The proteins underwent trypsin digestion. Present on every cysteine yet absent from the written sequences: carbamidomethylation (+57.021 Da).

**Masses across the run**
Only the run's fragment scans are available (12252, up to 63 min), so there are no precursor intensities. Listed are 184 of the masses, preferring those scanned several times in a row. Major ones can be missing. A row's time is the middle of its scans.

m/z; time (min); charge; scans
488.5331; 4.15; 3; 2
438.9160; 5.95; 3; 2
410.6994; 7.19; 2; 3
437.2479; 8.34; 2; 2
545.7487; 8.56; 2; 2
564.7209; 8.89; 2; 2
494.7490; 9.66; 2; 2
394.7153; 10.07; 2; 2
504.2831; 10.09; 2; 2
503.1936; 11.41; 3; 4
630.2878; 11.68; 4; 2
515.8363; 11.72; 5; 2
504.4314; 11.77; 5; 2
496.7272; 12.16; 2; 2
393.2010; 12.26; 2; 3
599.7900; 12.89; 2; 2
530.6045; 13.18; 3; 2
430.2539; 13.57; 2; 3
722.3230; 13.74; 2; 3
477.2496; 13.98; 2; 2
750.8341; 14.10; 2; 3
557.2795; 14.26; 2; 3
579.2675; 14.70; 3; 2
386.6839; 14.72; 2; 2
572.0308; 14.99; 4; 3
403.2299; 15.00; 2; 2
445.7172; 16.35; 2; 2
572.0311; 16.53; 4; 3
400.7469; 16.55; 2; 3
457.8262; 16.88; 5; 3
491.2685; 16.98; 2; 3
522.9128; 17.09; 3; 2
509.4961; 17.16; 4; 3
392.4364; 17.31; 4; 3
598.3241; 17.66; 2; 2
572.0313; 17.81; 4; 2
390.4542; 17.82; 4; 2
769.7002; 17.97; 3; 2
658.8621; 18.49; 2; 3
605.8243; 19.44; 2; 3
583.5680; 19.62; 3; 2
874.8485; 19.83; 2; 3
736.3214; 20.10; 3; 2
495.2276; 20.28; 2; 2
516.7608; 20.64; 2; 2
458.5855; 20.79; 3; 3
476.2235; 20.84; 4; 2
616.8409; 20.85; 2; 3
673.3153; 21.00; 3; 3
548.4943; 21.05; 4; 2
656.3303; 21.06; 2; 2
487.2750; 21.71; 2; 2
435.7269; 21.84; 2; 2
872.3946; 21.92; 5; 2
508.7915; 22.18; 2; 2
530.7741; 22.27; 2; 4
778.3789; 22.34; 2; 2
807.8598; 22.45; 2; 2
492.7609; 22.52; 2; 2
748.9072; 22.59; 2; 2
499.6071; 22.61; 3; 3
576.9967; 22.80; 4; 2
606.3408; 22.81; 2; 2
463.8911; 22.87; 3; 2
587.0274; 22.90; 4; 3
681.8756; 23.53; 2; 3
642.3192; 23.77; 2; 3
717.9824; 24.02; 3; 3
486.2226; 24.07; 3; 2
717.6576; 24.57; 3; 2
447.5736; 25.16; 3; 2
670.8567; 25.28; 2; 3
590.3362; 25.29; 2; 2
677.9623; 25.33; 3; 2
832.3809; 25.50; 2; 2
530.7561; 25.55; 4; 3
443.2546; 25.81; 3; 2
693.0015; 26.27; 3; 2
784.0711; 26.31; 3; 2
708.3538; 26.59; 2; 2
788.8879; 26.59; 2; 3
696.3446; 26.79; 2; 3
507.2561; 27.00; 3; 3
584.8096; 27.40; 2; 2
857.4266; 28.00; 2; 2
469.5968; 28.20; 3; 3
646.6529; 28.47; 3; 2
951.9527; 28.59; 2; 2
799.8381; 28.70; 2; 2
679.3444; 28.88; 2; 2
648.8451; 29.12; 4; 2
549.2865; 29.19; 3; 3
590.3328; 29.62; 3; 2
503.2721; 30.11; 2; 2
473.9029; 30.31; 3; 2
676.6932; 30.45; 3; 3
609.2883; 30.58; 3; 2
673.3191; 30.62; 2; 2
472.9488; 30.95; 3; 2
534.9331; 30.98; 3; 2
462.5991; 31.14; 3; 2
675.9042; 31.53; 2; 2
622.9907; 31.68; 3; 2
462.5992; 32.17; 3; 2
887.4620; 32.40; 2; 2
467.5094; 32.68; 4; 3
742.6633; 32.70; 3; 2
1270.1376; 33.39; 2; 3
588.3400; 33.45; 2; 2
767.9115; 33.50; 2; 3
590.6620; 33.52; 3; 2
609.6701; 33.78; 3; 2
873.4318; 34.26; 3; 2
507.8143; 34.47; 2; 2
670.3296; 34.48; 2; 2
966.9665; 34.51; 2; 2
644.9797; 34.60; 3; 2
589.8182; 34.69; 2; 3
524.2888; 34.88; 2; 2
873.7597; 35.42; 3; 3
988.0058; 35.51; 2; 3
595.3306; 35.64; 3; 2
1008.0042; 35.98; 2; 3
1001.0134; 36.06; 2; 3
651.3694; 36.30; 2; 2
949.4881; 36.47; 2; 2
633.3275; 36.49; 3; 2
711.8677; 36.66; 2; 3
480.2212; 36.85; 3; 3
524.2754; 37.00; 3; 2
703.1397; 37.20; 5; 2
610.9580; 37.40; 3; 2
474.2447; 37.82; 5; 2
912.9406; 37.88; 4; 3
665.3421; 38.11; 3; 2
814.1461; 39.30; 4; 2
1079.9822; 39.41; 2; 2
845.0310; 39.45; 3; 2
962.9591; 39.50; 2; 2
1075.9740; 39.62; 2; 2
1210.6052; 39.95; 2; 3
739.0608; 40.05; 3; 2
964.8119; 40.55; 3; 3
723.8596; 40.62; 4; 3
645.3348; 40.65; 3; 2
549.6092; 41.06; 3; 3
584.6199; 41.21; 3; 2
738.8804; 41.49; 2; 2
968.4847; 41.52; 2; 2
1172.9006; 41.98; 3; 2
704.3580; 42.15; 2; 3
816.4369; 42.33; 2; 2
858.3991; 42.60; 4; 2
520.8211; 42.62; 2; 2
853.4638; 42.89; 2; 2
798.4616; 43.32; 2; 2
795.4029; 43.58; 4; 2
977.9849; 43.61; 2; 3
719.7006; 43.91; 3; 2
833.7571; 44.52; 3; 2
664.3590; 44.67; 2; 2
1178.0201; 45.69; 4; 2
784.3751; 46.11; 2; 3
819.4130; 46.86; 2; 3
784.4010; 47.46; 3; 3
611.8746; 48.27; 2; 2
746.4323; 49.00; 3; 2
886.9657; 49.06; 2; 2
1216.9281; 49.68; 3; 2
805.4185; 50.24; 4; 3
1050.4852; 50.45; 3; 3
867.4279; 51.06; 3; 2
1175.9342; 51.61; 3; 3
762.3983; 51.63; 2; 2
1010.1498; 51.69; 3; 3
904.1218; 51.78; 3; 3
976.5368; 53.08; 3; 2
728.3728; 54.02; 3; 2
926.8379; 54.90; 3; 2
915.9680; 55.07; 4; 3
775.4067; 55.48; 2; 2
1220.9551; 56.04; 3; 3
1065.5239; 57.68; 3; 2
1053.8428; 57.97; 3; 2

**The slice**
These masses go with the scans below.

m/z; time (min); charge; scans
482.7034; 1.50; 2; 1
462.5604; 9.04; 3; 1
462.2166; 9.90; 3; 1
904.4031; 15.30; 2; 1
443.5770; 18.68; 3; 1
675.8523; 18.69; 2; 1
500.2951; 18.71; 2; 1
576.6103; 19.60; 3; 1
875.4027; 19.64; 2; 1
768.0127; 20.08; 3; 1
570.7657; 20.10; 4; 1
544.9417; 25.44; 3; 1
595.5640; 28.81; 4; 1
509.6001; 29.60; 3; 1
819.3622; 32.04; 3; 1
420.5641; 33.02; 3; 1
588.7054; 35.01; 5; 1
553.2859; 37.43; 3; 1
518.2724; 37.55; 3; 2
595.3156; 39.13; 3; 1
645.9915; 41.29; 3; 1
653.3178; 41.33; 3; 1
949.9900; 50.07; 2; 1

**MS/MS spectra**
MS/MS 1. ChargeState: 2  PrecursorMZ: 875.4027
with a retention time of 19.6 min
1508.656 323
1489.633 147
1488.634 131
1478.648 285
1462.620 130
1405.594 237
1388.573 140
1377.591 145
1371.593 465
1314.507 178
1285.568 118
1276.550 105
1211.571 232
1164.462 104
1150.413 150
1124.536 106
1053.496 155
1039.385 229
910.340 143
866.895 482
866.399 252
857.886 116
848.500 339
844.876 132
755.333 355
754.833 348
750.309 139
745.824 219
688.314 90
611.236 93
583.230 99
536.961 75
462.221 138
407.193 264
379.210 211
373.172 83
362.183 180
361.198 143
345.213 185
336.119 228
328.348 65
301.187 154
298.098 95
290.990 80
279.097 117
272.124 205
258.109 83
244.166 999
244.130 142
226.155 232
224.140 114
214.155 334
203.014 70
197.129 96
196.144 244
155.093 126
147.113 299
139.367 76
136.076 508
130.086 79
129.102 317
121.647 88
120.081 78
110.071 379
Identified fragments:
* 244.166 = y2
* 866.895 = prec-17^2
* 1371.593 = y13
* 110.071 = immonium H
* 755.333 = y14^2 iso1
* 754.833 = y14^2
* 214.155 = a2
* 1508.656 = y14
* 129.102 = y1-18
* 147.113 = y1
* 866.399 = prec-18^2
* 1405.594 = b13
* 226.155 = y2-18
* 1211.571 = y12
* 745.824 = y14-18^2
* 379.210 = b3
* 345.213 = y3
* 362.183 = b3-17
* 1053.496 = y10
* 1489.633 = b14-18 iso1
* 1377.591 = a13
* 361.198 = b3-18
* 1388.573 = b13-17
* 1488.634 = b14-18
* 224.140 = b2-18
* 1124.536 = y11
* 298.098 = int. HC
* 130.086 = y1-17
Leading candidate: QIHCSAGGVWSAETPK plus a sodium ion in place of a proton (+21.982 Da), site not determined (highly likely)

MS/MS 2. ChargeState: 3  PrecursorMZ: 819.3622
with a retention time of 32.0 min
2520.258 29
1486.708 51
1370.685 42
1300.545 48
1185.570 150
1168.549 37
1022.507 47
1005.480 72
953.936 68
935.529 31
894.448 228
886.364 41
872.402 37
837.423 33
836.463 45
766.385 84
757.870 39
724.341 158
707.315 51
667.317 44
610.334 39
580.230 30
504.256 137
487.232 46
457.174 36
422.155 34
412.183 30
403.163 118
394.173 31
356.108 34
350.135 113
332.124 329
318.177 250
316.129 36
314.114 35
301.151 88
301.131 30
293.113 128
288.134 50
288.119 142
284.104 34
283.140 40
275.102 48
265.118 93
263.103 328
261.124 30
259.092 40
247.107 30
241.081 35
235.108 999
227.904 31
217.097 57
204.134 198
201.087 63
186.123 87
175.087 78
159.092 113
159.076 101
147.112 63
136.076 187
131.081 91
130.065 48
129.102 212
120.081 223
Identified fragments:
* 235.108 = a2
* 332.124 = b3-18
* 263.103 = b2
* 318.177 = y3
* 894.448 = y8
* 120.081 = immonium F
* 129.102 = y1-18
* 204.134 = y2
* 136.076 = immonium Y
* 724.341 = y6
* 1185.570 = y10
* 288.119 = int. SAE
* 504.256 = y4
* 293.113 = int. EY
* 403.163 = b4-18
* 350.135 = b3
* 159.092 = immonium W
* 159.076 = int. SA
* 265.118 = int. EY-28
* 131.081 = int. SA-28
* 301.151 = y3-17
* 186.123 = y2-18
* 1005.480 = y9-17
* 953.936 = y16^2
* 201.087 = int. AE
* 147.112 = y1
* 707.315 = y6-17
* 275.102 = int. EY-18
* 1022.507 = y9
* 487.232 = y4-17
* 667.317 = y5
* 1370.685 = y12
* 259.092 = int. EE
* 872.402 = y15^2
* 1168.549 = y10-17
* 241.081 = int. EE-18
* 422.155 = int. EYE
* 837.423 = y7
* 301.131 = int. WN
Leading candidate: DFSAEYEEDGKYQGLGYWNGK (almost certain)

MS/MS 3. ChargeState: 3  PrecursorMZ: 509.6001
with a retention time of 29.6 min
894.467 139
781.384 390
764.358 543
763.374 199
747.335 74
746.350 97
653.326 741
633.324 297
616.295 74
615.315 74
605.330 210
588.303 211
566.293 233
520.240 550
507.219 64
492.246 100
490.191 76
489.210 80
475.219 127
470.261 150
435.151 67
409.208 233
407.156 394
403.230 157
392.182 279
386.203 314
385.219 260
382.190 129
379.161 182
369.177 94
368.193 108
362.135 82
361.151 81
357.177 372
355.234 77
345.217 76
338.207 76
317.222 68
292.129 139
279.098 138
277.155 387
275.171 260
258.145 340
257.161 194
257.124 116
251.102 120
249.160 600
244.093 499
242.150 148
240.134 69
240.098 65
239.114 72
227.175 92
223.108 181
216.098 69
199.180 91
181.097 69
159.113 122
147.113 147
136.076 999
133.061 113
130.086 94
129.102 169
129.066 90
Identified fragments:
* 136.076 = immonium Y
* 653.326 = y5
* 249.160 = a2
* 520.240 = b4
* 764.358 = y6-17
* 244.093 = int. DQ
* 407.156 = int. YDQ
* 781.384 = y6
* 277.155 = b2
* 357.177 = int. DQL
* 258.145 = y2-17
* 386.203 = y3-17
* 633.324 = b5
* 392.182 = b3
* 275.171 = y2
* 385.219 = y3-18
* 566.293 = y4
* 605.330 = a5
* 763.374 = y6-18
* 257.161 = y2-18
* 379.161 = int. QSY
* 223.108 = int. SY-28
* 129.102 = y1-18
* 403.230 = y3
* 470.261 = int. DQLL
* 242.150 = int. QL
* 147.113 = y1
* 894.467 = y7
* 292.129 = int. YQ
* 279.098 = int. YD
* 382.190 = y6-18^2
* 251.102 = int. SY
* 257.124 = int. QQ
* 492.246 = a4
* 130.086 = y1-17
* 227.175 = int. LL
* 199.180 = int. LL-28
* 361.151 = int. QSY-18
* 355.234 = int. QLL
* 615.315 = b5-18
* 616.295 = b5-17
* 216.098 = int. QS
* 507.219 = int. QSYQ
Leading candidate: LYDQLLQSYQQK (almost certain)

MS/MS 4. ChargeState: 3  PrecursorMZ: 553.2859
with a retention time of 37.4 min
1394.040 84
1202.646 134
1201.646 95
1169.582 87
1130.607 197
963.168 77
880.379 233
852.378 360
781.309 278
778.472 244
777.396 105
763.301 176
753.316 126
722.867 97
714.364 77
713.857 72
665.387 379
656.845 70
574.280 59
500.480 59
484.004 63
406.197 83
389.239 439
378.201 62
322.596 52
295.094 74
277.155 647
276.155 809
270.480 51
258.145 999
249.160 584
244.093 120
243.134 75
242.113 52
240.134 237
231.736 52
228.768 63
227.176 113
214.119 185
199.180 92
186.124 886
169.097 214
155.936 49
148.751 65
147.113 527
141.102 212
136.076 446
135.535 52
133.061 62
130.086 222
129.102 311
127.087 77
Identified fragments: no ion series assigned
Leading candidate: no reliable match

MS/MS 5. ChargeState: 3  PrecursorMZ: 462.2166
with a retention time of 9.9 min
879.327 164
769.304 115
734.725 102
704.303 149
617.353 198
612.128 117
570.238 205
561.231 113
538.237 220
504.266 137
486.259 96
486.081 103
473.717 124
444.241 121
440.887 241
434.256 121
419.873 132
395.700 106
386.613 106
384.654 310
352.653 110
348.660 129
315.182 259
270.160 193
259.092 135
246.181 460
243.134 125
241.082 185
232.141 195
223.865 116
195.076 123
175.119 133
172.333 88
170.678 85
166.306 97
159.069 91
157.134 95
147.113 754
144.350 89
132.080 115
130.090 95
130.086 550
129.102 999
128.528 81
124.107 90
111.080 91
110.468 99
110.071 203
Identified fragments:
* 129.102 = y1-18
* 147.113 = y1
* 130.086 = y1-17
* 246.181 = y2
* 384.654 = b6^2
* 440.887 = prec-64^3
* 570.238 = b9^2
* 110.071 = immonium H
* 617.353 = y5
* 241.082 = b2
* 704.303 = b6-64
* 504.266 = y4
* 561.231 = b9-18^2
* 486.259 = y4-18
Leading candidate: Q[Ammonia-loss]EM[Oxidation]HKDLEEVK (about even)

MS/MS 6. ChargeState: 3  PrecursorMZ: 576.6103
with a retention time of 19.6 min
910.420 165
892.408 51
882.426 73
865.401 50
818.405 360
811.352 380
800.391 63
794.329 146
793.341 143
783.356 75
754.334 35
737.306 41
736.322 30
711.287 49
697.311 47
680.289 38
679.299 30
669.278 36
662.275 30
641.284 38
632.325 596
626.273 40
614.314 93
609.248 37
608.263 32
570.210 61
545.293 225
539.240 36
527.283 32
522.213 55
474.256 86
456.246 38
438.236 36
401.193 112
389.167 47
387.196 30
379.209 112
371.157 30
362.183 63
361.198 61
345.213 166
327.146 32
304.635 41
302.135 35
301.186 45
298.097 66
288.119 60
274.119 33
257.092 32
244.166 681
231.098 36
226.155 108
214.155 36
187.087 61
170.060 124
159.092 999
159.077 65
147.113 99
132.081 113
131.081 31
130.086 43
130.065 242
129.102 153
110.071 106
Relative to scan 1, the neutral mass is about 21.98 Da lighter. The peaks in common include scan 1's b3, y1, y2 and y3.
Identified fragments:
* 159.092 = immonium W
* 244.166 = y2
* 632.325 = y6
* 811.352 = b8
* 818.405 = y7
* 545.293 = y5
* 345.213 = y3
* 910.420 = b9
* 129.102 = y1-18
* 794.329 = b8-17
* 793.341 = b8-18
* 401.193 = y7-17^2
* 379.209 = b3
* 226.155 = y2-18
* 110.071 = immonium H
* 147.113 = y1
* 614.314 = y6-18
* 474.256 = y4
* 783.356 = a8
* 882.426 = a9
* 298.097 = int. HC
* 159.077 = int. SA
* 362.183 = b3-17
* 361.198 = b3-18
* 288.119 = int. SAE
* 522.213 = b4-17
* 892.408 = b9-18
* 389.167 = int. SAET
* 697.311 = b6
* 130.086 = y1-17
* 304.635 = b5-18^2
* 737.306 = b7-17
* 626.273 = b5
* 456.246 = y4-18
* 680.289 = b6-17
* 609.248 = b5-17
* 214.155 = a2
* 539.240 = b4
* 231.098 = int. ET
* 302.135 = int. AET
* 754.334 = b7
* 274.119 = int. WS
* 608.263 = b5-18
* 527.283 = y5-18
* 131.081 = int. SA-28
* 736.322 = b7-18
* 679.299 = b6-18
Leading candidate: QIHCSAGGVWSAETPK (almost certain)

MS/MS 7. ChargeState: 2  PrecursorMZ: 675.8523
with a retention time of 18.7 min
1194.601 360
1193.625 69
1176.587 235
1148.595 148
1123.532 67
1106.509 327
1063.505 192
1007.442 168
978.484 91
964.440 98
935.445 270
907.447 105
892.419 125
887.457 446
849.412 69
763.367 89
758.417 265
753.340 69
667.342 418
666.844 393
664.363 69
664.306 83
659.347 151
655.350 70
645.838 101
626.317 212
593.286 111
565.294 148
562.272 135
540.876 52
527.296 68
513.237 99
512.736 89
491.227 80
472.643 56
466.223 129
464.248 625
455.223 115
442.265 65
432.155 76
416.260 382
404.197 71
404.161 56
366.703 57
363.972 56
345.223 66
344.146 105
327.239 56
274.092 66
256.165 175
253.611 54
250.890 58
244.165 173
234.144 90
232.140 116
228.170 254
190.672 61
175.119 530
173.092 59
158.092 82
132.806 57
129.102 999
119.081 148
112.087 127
Identified fragments:
* 464.248 = b4
* 175.119 = y1
* 887.457 = y9
* 667.342 = prec-17^2
* 666.844 = prec-18^2
* 416.260 = y4
* 1106.509 = y11-17
* 935.445 = b9
* 758.417 = y8
* 228.170 = b2
* 1176.587 = b12
* 626.317 = y12^2
* 1007.442 = y10-17
* 659.347 = y7
* 565.294 = a5
* 1148.595 = a12
* 562.272 = y11^2
* 112.087 = immonium R-17
* 232.140 = y2
* 593.286 = b5
* 907.447 = a9
* 513.237 = y10^2 iso1
* 512.736 = y10^2
* 158.092 = y1-17
* 527.296 = y5-18
* 1123.532 = y11
* 345.223 = y3
* 327.239 = b3
Leading candidate: VKVDEVGGEALGR plus a sodium ion in place of a proton (+21.982 Da), site not determined (highly likely)

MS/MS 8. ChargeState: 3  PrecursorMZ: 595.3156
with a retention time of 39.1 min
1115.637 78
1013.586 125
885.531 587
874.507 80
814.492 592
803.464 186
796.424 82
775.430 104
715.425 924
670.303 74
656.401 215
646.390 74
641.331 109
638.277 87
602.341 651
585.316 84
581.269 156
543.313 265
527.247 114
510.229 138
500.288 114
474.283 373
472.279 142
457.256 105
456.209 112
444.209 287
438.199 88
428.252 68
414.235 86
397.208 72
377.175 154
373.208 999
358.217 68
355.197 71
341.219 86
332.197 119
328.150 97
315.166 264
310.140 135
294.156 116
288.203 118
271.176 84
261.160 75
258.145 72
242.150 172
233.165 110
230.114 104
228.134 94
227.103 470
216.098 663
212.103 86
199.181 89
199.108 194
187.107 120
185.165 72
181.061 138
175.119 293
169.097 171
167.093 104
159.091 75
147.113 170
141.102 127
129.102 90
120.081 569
Identified fragments:
* 715.425 = y5
* 216.098 = b2
* 602.341 = y4
* 814.492 = y6
* 885.531 = y7
* 227.103 = int. EP
* 474.283 = y3
* 175.119 = y1
* 444.209 = b4
* 315.166 = b3
* 199.108 = int. EP-28
* 242.150 = int. IQ
* 310.140 = int. PET-18
* 1013.586 = y8
* 288.203 = y2
* 527.247 = int. PETQA
* 456.209 = int. PETQ
* 457.256 = y3-17
* 230.114 = int. TQ
* 328.150 = int. PET
* 228.134 = int. QV
* 212.103 = int. TQ-18
* 341.219 = int. VIQ
* 271.176 = y2-17
* 585.316 = y4-17
* 159.091 = immonium W
* 670.303 = b6
* 358.217 = y5^2
Leading candidate: SQVEPETQAVIQWIR (almost certain)
Apparently also in the isolation window: VSVQLEASPAFLAVPEK, charge 3, m/z 595.67; its peaks: y1 147.113, b2 187.107, y3 373.208, b4 414.235, y4 472.279, y5 543.313, y6 656.401, y7 803.464, y8 874.507

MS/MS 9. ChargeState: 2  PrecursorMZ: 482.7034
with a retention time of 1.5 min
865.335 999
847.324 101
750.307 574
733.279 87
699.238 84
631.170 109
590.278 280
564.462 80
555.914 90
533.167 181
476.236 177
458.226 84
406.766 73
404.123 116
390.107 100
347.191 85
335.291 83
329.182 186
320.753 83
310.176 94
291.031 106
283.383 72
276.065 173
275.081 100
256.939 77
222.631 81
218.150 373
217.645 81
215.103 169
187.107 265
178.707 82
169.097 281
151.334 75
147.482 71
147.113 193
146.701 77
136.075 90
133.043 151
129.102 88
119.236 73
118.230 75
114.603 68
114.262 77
Identified fragments:
* 865.335 = y7
* 750.307 = y6
* 218.150 = y2
* 590.278 = y5
* 187.107 = a2
* 147.113 = y1
* 329.182 = y3-18
* 533.167 = int. CNEE
* 476.236 = y4
* 276.065 = int. DC
* 215.103 = b2
* 133.043 = immonium C(cam)
* 404.123 = int. CNE
* 847.324 = y7-18
* 390.107 = int. DCN
* 275.081 = int. CN
* 129.102 = y1-18
* 733.279 = y6-17
* 347.191 = y3
* 458.226 = y4-18
Leading candidate: VDCNEEAK (almost certain)

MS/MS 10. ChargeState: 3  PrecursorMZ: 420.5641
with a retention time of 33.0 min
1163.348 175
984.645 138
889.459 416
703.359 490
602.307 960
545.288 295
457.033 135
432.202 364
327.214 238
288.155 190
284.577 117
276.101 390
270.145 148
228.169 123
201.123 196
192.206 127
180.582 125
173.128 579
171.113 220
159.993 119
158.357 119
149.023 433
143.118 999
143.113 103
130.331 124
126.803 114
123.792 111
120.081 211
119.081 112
Identified fragments:
* 143.118 = a2
* 602.307 = y5
* 173.128 = int. LS-28
* 703.359 = y6
* 889.459 = y8
* 276.101 = y2
* 432.202 = y3
* 545.288 = y4
* 327.214 = int. GIR
* 171.113 = b2
* 201.123 = int. LS
* 288.155 = int. SIS
* 270.145 = int. SIS-18
Leading candidate: GLSISVTGIRPC (almost certain)

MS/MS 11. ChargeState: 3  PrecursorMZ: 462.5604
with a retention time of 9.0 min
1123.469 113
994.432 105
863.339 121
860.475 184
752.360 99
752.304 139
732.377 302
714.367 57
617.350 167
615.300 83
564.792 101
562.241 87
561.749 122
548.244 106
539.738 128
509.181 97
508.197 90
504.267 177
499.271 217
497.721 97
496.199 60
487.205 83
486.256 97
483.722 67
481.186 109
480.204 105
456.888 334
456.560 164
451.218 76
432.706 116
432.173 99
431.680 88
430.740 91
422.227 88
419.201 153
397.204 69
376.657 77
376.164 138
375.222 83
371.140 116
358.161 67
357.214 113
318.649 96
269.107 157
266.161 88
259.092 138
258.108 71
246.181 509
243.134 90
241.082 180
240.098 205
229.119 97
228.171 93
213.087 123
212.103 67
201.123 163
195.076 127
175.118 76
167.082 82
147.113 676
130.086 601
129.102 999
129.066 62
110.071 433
Identified fragments:
* 129.102 = y1-18
* 147.113 = y1
* 130.086 = y1-17
* 246.181 = y2
* 110.071 = immonium H
* 456.888 = prec-17^3
* 732.377 = y6
* 499.271 = y8^2
* 240.098 = b2-18
* 860.475 = y7
* 241.082 = b2-17
* 504.267 = y4
* 617.350 = y5
* 456.560 = prec-18^3
* 201.123 = int. DL-28
* 269.107 = int. MH
* 752.304 = b6-17
* 376.164 = b6-18^2
* 259.092 = int. EE
* 561.749 = b9-18^2
* 371.140 = b3-18
* 432.706 = b7-18^2
* 1123.469 = b9-17
* 357.214 = y3-18
* 994.432 = b8-17
* 564.792 = y9^2
* 229.119 = int. DL
* 509.181 = b4-17
* 497.721 = b8-17^2
* 486.256 = y4-18
* 318.649 = b5-18^2
* 228.171 = y2-18
* 430.740 = y7^2
* 243.134 = int. LE
* 508.197 = b4-18
* 266.161 = int. HK
* 422.227 = y7-17^2
* 562.241 = b9-17^2
* 487.205 = int. DLEE
* 375.222 = y3
* 376.657 = b6-17^2
* 258.108 = b2
* 397.204 = int. MHK
* 358.161 = int. DLE
* 714.367 = y6-18
Leading candidate: QEMHKDLEEVK (almost certain)

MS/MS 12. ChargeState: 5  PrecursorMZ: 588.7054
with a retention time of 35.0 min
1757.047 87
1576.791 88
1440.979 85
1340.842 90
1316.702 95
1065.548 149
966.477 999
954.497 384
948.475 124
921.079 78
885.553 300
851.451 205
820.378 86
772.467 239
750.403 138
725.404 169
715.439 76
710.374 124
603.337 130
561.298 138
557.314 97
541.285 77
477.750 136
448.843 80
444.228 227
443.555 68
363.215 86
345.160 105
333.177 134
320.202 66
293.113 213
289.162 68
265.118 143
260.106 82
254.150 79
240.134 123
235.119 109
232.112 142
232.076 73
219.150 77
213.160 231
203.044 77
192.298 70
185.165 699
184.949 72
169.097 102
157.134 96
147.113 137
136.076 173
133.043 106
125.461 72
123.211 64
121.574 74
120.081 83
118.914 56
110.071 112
Identified fragments:
* 954.497 = y8
* 444.228 = b4
* 136.076 = immonium Y
* 725.404 = b7
* 147.113 = y1
* 477.750 = y8^2
* 333.177 = y3
* 710.374 = y6
* 110.071 = immonium H
* 133.043 = immonium C(cam)
* 345.160 = b3
* 557.314 = b5
* 157.134 = a2
* 1316.702 = y11
* 363.215 = int. PHK
* 120.081 = immonium F
Leading candidate: IACVLPALM[Oxidation]DGIQSHPHKPFYTIGEK with an M+1 precursor (highly likely)

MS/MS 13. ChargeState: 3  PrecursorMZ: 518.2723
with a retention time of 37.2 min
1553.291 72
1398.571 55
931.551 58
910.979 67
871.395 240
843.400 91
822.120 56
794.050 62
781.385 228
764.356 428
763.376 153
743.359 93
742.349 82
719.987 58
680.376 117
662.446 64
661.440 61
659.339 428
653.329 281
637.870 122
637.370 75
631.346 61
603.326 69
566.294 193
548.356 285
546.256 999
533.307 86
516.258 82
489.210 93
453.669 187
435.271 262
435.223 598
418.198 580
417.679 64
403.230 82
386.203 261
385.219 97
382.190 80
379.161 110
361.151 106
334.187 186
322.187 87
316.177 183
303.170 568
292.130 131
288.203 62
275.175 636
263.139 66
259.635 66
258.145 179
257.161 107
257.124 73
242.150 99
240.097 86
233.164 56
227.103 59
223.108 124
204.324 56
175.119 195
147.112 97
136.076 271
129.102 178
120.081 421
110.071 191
Relative to scan 3, the neutral mass is about 26.02 Da heavier. Recurring here: that scan's y1, y2, y3, y4, y5 and y6. Shifted by that mass: scan 3's b2 to 303.170, b3 to 418.198, b4 to 546.256, b5 to 659.339.
Identified fragments:
* 546.256 = b4
* 275.175 = y2
* 418.198 = b3
* 303.170 = b2
* 659.339 = b5
* 764.356 = y6-17
* 653.329 = y5
* 136.076 = immonium Y
* 386.203 = y3-17
* 781.385 = y6
* 566.294 = y4
* 258.145 = y2-17
* 129.102 = y1-18
* 763.376 = y6-18
* 292.130 = int. YQ
* 379.161 = int. QSY
* 257.161 = y2-18
* 361.151 = int. QSY-18
* 242.150 = int. QL
* 385.219 = y3-18
* 147.112 = y1
* 403.230 = y3
* 382.190 = y6-18^2
* 257.124 = int. QQ
* 631.346 = a5
Leading candidate: [Delta:H(2)C(2)]-LYDQLLQSYQQK (highly likely)

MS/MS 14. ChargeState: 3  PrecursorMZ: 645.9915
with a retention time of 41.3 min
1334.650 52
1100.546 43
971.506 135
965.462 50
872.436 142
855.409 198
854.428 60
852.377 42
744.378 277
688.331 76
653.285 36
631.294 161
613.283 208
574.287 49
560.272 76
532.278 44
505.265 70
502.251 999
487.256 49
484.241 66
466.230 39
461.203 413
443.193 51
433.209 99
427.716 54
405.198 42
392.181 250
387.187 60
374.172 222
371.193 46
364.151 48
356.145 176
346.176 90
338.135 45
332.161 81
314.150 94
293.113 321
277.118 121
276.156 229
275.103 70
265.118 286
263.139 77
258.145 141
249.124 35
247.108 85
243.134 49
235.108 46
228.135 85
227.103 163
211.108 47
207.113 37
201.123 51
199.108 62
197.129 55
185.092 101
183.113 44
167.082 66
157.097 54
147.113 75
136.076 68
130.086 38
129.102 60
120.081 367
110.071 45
Identified fragments:
* 502.251 = y4
* 461.203 = int. PSFE
* 120.081 = immonium F
* 293.113 = b2
* 265.118 = a2
* 744.378 = y6
* 392.181 = b3
* 276.156 = y2
* 374.172 = b3-18
* 613.283 = y5-18
* 855.409 = y7-17
* 356.145 = int. EPE
* 227.103 = int. EP
* 631.294 = y5
* 872.436 = y7
* 258.145 = y2-18
* 971.506 = y8
* 277.118 = int. FE
* 185.092 = int. PS
* 314.150 = int. PSF-18
* 228.135 = int. VQ
* 332.161 = int. PSF
* 263.139 = int. YV
* 688.331 = int. PSFEVQ
* 560.272 = int. PSFEV
* 147.113 = y1
* 505.265 = b4
* 275.103 = b2-18
* 136.076 = immonium Y
* 167.082 = int. PS-18
* 484.241 = y4-18
* 199.108 = int. EP-28
* 129.102 = y1-18
* 854.428 = y7-18
* 387.187 = y3-18
* 157.097 = int. PS-28
* 427.716 = y7-18^2
* 1334.650 = y11
* 965.462 = b8
* 487.256 = b4-18
* 243.134 = int. LE
* 364.151 = int. SFE
* 371.193 = int. QLE
* 235.108 = int. SF
* 338.135 = int. EPE-18
* 1100.546 = y9
* 405.198 = y3
* 130.086 = y1-17
* 207.113 = int. SF-28
* 249.124 = int. FE-28
Leading candidate: EYVLPSFEVQLEPEEK (almost certain)

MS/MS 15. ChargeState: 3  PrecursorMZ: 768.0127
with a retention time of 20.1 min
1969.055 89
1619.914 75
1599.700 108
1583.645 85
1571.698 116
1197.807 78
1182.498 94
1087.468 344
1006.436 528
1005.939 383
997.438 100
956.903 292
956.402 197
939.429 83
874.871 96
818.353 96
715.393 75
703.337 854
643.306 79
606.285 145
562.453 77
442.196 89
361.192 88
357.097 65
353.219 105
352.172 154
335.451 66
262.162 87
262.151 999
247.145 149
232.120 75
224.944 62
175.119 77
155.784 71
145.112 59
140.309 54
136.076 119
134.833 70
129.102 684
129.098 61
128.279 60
Identified fragments:
* 262.151 = y2
* 703.337 = y7
* 1006.436 = y19^2 iso1
* 1005.939 = y19^2
* 1087.468 = y20^2
* 956.903 = y18^2 iso1
* 956.402 = y18^2
* 352.172 = y7^2
* 606.285 = y6
* 136.076 = immonium Y
* 1571.698 = a14
* 1599.700 = b14
* 874.871 = y17^2
* 1182.498 = b9
* 442.196 = int. PGTAD
* 175.119 = y1
Leading candidate: KYVYNYEAESSSGVPGTADSR with a sodium ion in place of a proton (+21.982 Da); the site is not settled (about even)

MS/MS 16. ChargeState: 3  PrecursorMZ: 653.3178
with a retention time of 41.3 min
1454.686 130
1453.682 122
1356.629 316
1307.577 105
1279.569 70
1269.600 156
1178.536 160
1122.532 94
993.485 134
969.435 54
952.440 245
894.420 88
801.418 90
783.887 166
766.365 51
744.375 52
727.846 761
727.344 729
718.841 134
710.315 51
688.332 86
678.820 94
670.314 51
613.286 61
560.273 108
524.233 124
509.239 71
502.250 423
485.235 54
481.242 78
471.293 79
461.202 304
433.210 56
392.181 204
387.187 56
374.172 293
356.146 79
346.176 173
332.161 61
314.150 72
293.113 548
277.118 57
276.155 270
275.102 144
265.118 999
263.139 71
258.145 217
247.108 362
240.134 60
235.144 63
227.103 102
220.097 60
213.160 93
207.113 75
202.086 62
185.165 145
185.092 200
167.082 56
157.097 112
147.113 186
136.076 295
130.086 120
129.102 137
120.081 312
Compared with scan 14, the neutral mass is about 21.98 Da heavier. The peaks in common include scan 14's b2, b3, y1, y2 and y4. Shifted by that mass: that scan's y6 to 766.365, y7 to 894.420, y8 to 993.485, y9 to 1122.532, y11 to 1356.629.
Identified fragments:
* 265.118 = a2
* 727.846 = y12^2 iso1
* 727.344 = y12^2
* 293.113 = b2
* 502.250 = y4
* 1356.629 = y11
* 120.081 = immonium F
* 461.202 = int. PSFE
* 136.076 = immonium Y
* 374.172 = b3-18
* 276.155 = y2
* 258.145 = y2-18
* 392.181 = b3
* 185.092 = int. PS
* 147.113 = y1
* 783.887 = y13^2
* 1269.600 = y10
* 185.165 = int. VL-28
* 275.102 = b2-18
* 129.102 = y1-18
* 993.485 = y8
* 1454.686 = y12 iso1
* 1453.682 = y12
* 130.086 = y1-17
* 157.097 = int. PS-28
* 560.273 = int. PSFEV
* 227.103 = int. PE
* 1122.532 = y9
* 678.820 = y11^2
* 213.160 = int. VL
* 894.420 = y7
* 688.332 = int. PSFEVQ
* 356.146 = int. PEE
* 314.150 = int. PSF-18
* 263.139 = int. YV
* 235.144 = int. YV-28
* 332.161 = int. PSF
* 277.118 = int. FE
* 387.187 = y3-18
* 167.082 = int. PS-18
* 766.365 = y6
Leading candidate: EYVLPSFEVQLEPEEK, carrying a sodium ion in place of a proton (+21.982 Da) at an undetermined site (highly likely)

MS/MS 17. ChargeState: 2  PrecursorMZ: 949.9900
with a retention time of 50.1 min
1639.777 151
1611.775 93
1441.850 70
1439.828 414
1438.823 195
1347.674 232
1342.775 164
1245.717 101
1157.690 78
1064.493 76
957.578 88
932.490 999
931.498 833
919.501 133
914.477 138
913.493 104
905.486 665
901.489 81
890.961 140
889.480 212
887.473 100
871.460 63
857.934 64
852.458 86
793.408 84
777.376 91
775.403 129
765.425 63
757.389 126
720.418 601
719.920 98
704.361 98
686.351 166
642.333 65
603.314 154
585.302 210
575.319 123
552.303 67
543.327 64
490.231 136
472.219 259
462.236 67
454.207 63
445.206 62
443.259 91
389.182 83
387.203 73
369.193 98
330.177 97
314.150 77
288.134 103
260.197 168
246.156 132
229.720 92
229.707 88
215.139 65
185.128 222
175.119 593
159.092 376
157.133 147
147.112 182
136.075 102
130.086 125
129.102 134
Identified fragments:
* 1347.674 = b12
* 185.128 = b2
* 147.112 = y1
* 260.197 = y2
* 1639.777 = b14
* 157.133 = a2
* 914.477 = y15^2
* 129.102 = y1-18
* 130.086 = y1-17
* 136.075 = immonium Y
* 777.376 = b7
* 552.303 = y4
* 857.934 = y14^2
Leading candidate: ALVEQVDQLLTDYEIK plus a sodium ion in place of a proton (+21.982 Da), site not determined (about even)

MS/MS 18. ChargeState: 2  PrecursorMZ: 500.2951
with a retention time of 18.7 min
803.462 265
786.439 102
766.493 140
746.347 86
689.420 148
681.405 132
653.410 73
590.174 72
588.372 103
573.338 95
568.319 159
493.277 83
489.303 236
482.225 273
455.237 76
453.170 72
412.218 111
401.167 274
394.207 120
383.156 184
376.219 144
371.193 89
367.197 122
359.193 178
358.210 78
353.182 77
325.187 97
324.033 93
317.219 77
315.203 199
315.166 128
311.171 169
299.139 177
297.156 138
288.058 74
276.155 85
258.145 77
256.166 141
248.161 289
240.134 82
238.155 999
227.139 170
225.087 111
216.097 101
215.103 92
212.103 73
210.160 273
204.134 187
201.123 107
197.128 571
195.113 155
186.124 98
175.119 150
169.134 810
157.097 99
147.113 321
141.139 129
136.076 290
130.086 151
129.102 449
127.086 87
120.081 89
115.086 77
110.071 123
Identified fragments:
* 169.134 = a2
* 197.128 = b2
* 129.102 = y1-18
* 147.113 = y1
* 248.161 = y2
* 803.462 = y7
* 489.303 = y4
* 359.193 = y3-17
* 311.171 = b3
* 130.086 = y1-17
* 689.420 = y6
* 376.219 = y3
* 297.156 = int. NTV-18
* 315.166 = int. NTV
* 394.207 = b4-18
* 412.218 = b4
* 588.372 = y5
* 786.439 = y7-17
* 493.277 = b5-18
* 358.210 = y3-18
Leading candidate: [Delta:H(2)C(2)]-VANTVIQTK (highly likely)

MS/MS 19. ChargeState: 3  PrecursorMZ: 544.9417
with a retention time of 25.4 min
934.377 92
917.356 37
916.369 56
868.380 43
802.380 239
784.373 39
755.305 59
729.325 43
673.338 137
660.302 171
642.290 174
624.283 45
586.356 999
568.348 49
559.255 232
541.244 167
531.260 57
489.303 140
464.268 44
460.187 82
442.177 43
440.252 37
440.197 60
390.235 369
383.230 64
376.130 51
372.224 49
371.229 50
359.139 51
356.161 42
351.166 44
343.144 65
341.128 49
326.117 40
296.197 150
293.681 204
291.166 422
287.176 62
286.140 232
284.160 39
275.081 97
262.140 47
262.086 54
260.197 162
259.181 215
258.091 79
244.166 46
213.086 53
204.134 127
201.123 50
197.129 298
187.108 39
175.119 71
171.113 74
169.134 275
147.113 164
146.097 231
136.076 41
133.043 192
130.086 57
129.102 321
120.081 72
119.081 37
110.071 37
Identified fragments:
* 586.356 = y6
* 291.166 = y3
* 390.235 = y4
* 129.102 = y1-18
* 197.129 = int. PV
* 169.134 = int. PV-28
* 559.255 = b5
* 293.681 = y6^2
* 133.043 = immonium C(cam)
* 642.290 = b6-18
* 660.302 = b6
* 541.244 = b5-18
* 147.113 = y1
* 296.197 = int. PVV
* 489.303 = y5
* 204.134 = y2
* 275.081 = int. CN
* 934.377 = b8
* 460.187 = b4
* 258.091 = int. PC
* 171.113 = a2
* 383.230 = int. PVVS
* 130.086 = y1-17
* 531.260 = a5
* 916.369 = b8-18
* 262.086 = int. CT
* 359.139 = b3
* 376.130 = int. TCN
* 201.123 = int. TV
* 372.224 = y4-18
* 341.128 = b3-18
* 568.348 = y6-18
* 442.177 = b4-18
* 187.108 = y2-17
* 440.252 = int. PVVSG
* 917.356 = b8-17
Leading candidate: TPCTVTCNIPVVSGK (almost certain)

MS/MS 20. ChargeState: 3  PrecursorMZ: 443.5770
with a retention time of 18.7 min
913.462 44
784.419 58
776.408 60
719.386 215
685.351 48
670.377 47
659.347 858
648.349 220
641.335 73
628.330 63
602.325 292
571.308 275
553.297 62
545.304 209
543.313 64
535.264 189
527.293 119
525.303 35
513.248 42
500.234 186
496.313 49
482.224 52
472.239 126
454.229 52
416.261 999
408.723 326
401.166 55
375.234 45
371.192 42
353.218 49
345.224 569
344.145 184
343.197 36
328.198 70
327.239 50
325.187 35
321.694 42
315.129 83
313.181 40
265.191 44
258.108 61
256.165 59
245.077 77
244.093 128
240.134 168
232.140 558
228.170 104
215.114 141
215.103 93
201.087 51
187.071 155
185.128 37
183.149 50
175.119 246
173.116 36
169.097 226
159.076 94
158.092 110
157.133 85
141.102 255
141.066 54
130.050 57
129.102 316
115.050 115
Relative to scan 7, this peptide measures about 21.98 Da lighter. Recurring here: that scan's b2, b3, y1, y2, y3, y4 and y7. Moved by the same mass: scan 7's b5 to 571.308, b9 to 913.462.
Identified fragments:
* 416.261 = y4
* 659.347 = y7
* 345.224 = y3
* 232.140 = y2
* 602.325 = y6
* 571.308 = b5
* 175.119 = y1
* 545.304 = y5
* 344.145 = int. VDE
* 187.071 = int. GE
* 215.114 = y2-17
* 244.093 = int. GGE
* 472.239 = int. KVDE
* 527.293 = y5-18
* 115.050 = int. GG
* 158.092 = y1-17
* 228.170 = b2
* 159.076 = int. GE-28
* 215.103 = int. VD
* 157.133 = int. AL-28
* 315.129 = int. GGEA
* 245.077 = int. DE
* 641.335 = y7-18
* 328.198 = y3-17
* 543.313 = a5
* 553.297 = b5-18
* 258.108 = int. GEA
* 784.419 = b8
* 401.166 = int. DEVG
* 201.087 = int. EA
* 327.239 = b3
* 670.377 = b6
* 913.462 = b9
* 371.192 = int. GEAL
* 185.128 = int. AL
* 173.116 = y3^2
* 343.197 = int. KVD
Leading candidate: VKVDEVGGEALGR (almost certain)

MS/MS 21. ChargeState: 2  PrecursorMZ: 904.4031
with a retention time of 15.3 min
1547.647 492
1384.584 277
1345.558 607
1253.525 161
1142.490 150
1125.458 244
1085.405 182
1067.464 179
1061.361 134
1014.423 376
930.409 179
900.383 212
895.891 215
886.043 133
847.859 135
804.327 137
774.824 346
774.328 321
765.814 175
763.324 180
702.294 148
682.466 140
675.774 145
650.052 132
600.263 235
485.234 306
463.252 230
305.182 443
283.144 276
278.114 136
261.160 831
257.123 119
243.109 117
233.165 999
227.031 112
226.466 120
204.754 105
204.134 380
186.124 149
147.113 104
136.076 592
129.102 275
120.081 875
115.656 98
Identified fragments:
* 233.165 = a2
* 120.081 = immonium F
* 261.160 = b2
* 1345.558 = b10
* 136.076 = immonium Y
* 1547.647 = y13
* 305.182 = y3
* 204.134 = y2
* 1014.423 = y9
* 774.824 = y13^2 iso1
* 774.328 = y13^2
* 1384.584 = y12
* 129.102 = y1-18
* 1125.458 = y10-17
* 600.263 = y6
* 463.252 = y5
* 895.891 = prec-17^2
* 900.383 = y8
* 763.324 = y7
* 765.814 = y13-17^2
* 1253.525 = y11-17
* 1142.490 = y10
* 186.124 = y2-18
* 278.114 = int. YN
* 847.859 = y14^2
* 257.123 = int. QQ
* 243.109 = int. NQ
* 147.113 = y1
Leading candidate: IFYNQQNHYDGTTGK with a sodium ion in place of a proton (+21.982 Da) (unlocalised) (highly likely)

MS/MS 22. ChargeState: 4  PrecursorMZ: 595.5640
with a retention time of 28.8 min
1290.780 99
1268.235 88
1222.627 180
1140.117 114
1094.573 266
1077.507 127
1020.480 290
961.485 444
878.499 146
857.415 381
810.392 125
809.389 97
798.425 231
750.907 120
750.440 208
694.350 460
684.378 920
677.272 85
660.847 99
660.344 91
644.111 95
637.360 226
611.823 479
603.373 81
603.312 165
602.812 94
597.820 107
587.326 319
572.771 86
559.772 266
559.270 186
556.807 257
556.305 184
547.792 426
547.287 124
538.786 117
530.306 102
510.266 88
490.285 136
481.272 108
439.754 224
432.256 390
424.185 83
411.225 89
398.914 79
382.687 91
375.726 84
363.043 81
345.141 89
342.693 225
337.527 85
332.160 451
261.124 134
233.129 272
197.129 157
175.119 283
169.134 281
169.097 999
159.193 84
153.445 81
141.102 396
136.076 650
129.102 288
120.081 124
Identified fragments:
* 684.378 = y6
* 136.076 = immonium Y
* 611.823 = b10^2
* 961.485 = y8
* 547.792 = b9^2
* 587.326 = y5
* 175.119 = y1
* 169.134 = int. PV-28
* 1094.573 = b9
* 798.425 = y7
* 637.360 = b5
* 342.693 = y6^2
* 439.754 = b7^2
* 750.440 = b6
* 1222.627 = b10
* 603.312 = b10-17^2
* 197.129 = int. PV
* 878.499 = b7
* 490.285 = b4
* 120.081 = immonium F
* 538.786 = b9-18^2
* 481.272 = b8-18^2
* 530.306 = y4
* 660.847 = b11^2 iso1
* 602.812 = b10-18^2
* 660.344 = b11^2
* 345.141 = int. QTD
* 510.266 = int. PGQQV
* 375.726 = b6^2
Leading candidate: [Delta:H(2)C(2)]-RGHLFLQTDQPVYNPGQQVR (about even)

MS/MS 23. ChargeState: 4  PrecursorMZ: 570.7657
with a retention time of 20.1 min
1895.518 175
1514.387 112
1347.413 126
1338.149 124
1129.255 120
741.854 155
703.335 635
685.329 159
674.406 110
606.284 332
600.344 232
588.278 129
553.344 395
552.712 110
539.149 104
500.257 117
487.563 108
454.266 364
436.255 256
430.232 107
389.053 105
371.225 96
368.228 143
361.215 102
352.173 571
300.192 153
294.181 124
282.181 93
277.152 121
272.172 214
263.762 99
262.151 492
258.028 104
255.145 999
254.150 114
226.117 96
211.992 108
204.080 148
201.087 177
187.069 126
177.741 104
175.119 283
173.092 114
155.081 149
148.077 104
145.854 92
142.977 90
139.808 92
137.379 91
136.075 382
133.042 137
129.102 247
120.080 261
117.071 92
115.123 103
Identified fragments:
* 703.335 = y7
* 352.173 = y7^2
* 262.151 = y2
* 136.075 = immonium Y
* 606.284 = y6
* 175.119 = y1
* 685.329 = y7-18
* 588.278 = y6-18
* 254.150 = int. GVP
Leading candidate: KYVYNYEAESSSGVPGTADSR (about even)

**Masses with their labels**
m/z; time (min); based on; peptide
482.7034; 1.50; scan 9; VDCNEEAK
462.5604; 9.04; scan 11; QEMHKDLEEVK
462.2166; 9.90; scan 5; Q[Ammonia-loss]EM[Oxidation]HKDLEEVK (only a guess)
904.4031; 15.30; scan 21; IFYNQQNHYDGTTGK plus a sodium ion in place of a proton (+21.982 Da), site not determined
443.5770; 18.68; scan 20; VKVDEVGGEALGR
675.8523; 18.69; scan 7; VKVDEVGGEALGR + a sodium ion in place of a proton (+21.982 Da) (site open)
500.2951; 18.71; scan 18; [Delta:H(2)C(2)]-VANTVIQTK
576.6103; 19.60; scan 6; QIHCSAGGVWSAETPK
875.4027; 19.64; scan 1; QIHCSAGGVWSAETPK with a sodium ion in place of a proton (+21.982 Da); the site is not settled
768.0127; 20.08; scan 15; KYVYNYEAESSSGVPGTADSR + a sodium ion in place of a proton (+21.982 Da) (site open) (only a guess)
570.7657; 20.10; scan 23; KYVYNYEAESSSGVPGTADSR (uncertain)
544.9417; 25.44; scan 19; TPCTVTCNIPVVSGK
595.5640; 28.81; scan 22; [Delta:H(2)C(2)]-RGHLFLQTDQPVYNPGQQVR (only a guess)
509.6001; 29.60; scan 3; LYDQLLQSYQQK
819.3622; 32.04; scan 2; DFSAEYEEDGKYQGLGYWNGK
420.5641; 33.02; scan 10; GLSISVTGIRPC
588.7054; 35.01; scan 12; IACVLPALM[Oxidation]DGIQSHPHKPFYTIGEK with an M+1 precursor
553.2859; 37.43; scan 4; no label
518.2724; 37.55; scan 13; [Delta:H(2)C(2)]-LYDQLLQSYQQK
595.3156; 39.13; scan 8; SQVEPETQAVIQWIR
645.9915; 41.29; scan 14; EYVLPSFEVQLEPEEK
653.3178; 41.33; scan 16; EYVLPSFEVQLEPEEK and a sodium ion in place of a proton (+21.982 Da), position not fixed by the fragments
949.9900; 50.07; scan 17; ALVEQVDQLLTDYEIK with a sodium ion in place of a proton (+21.982 Da); the site is not settled (only a guess)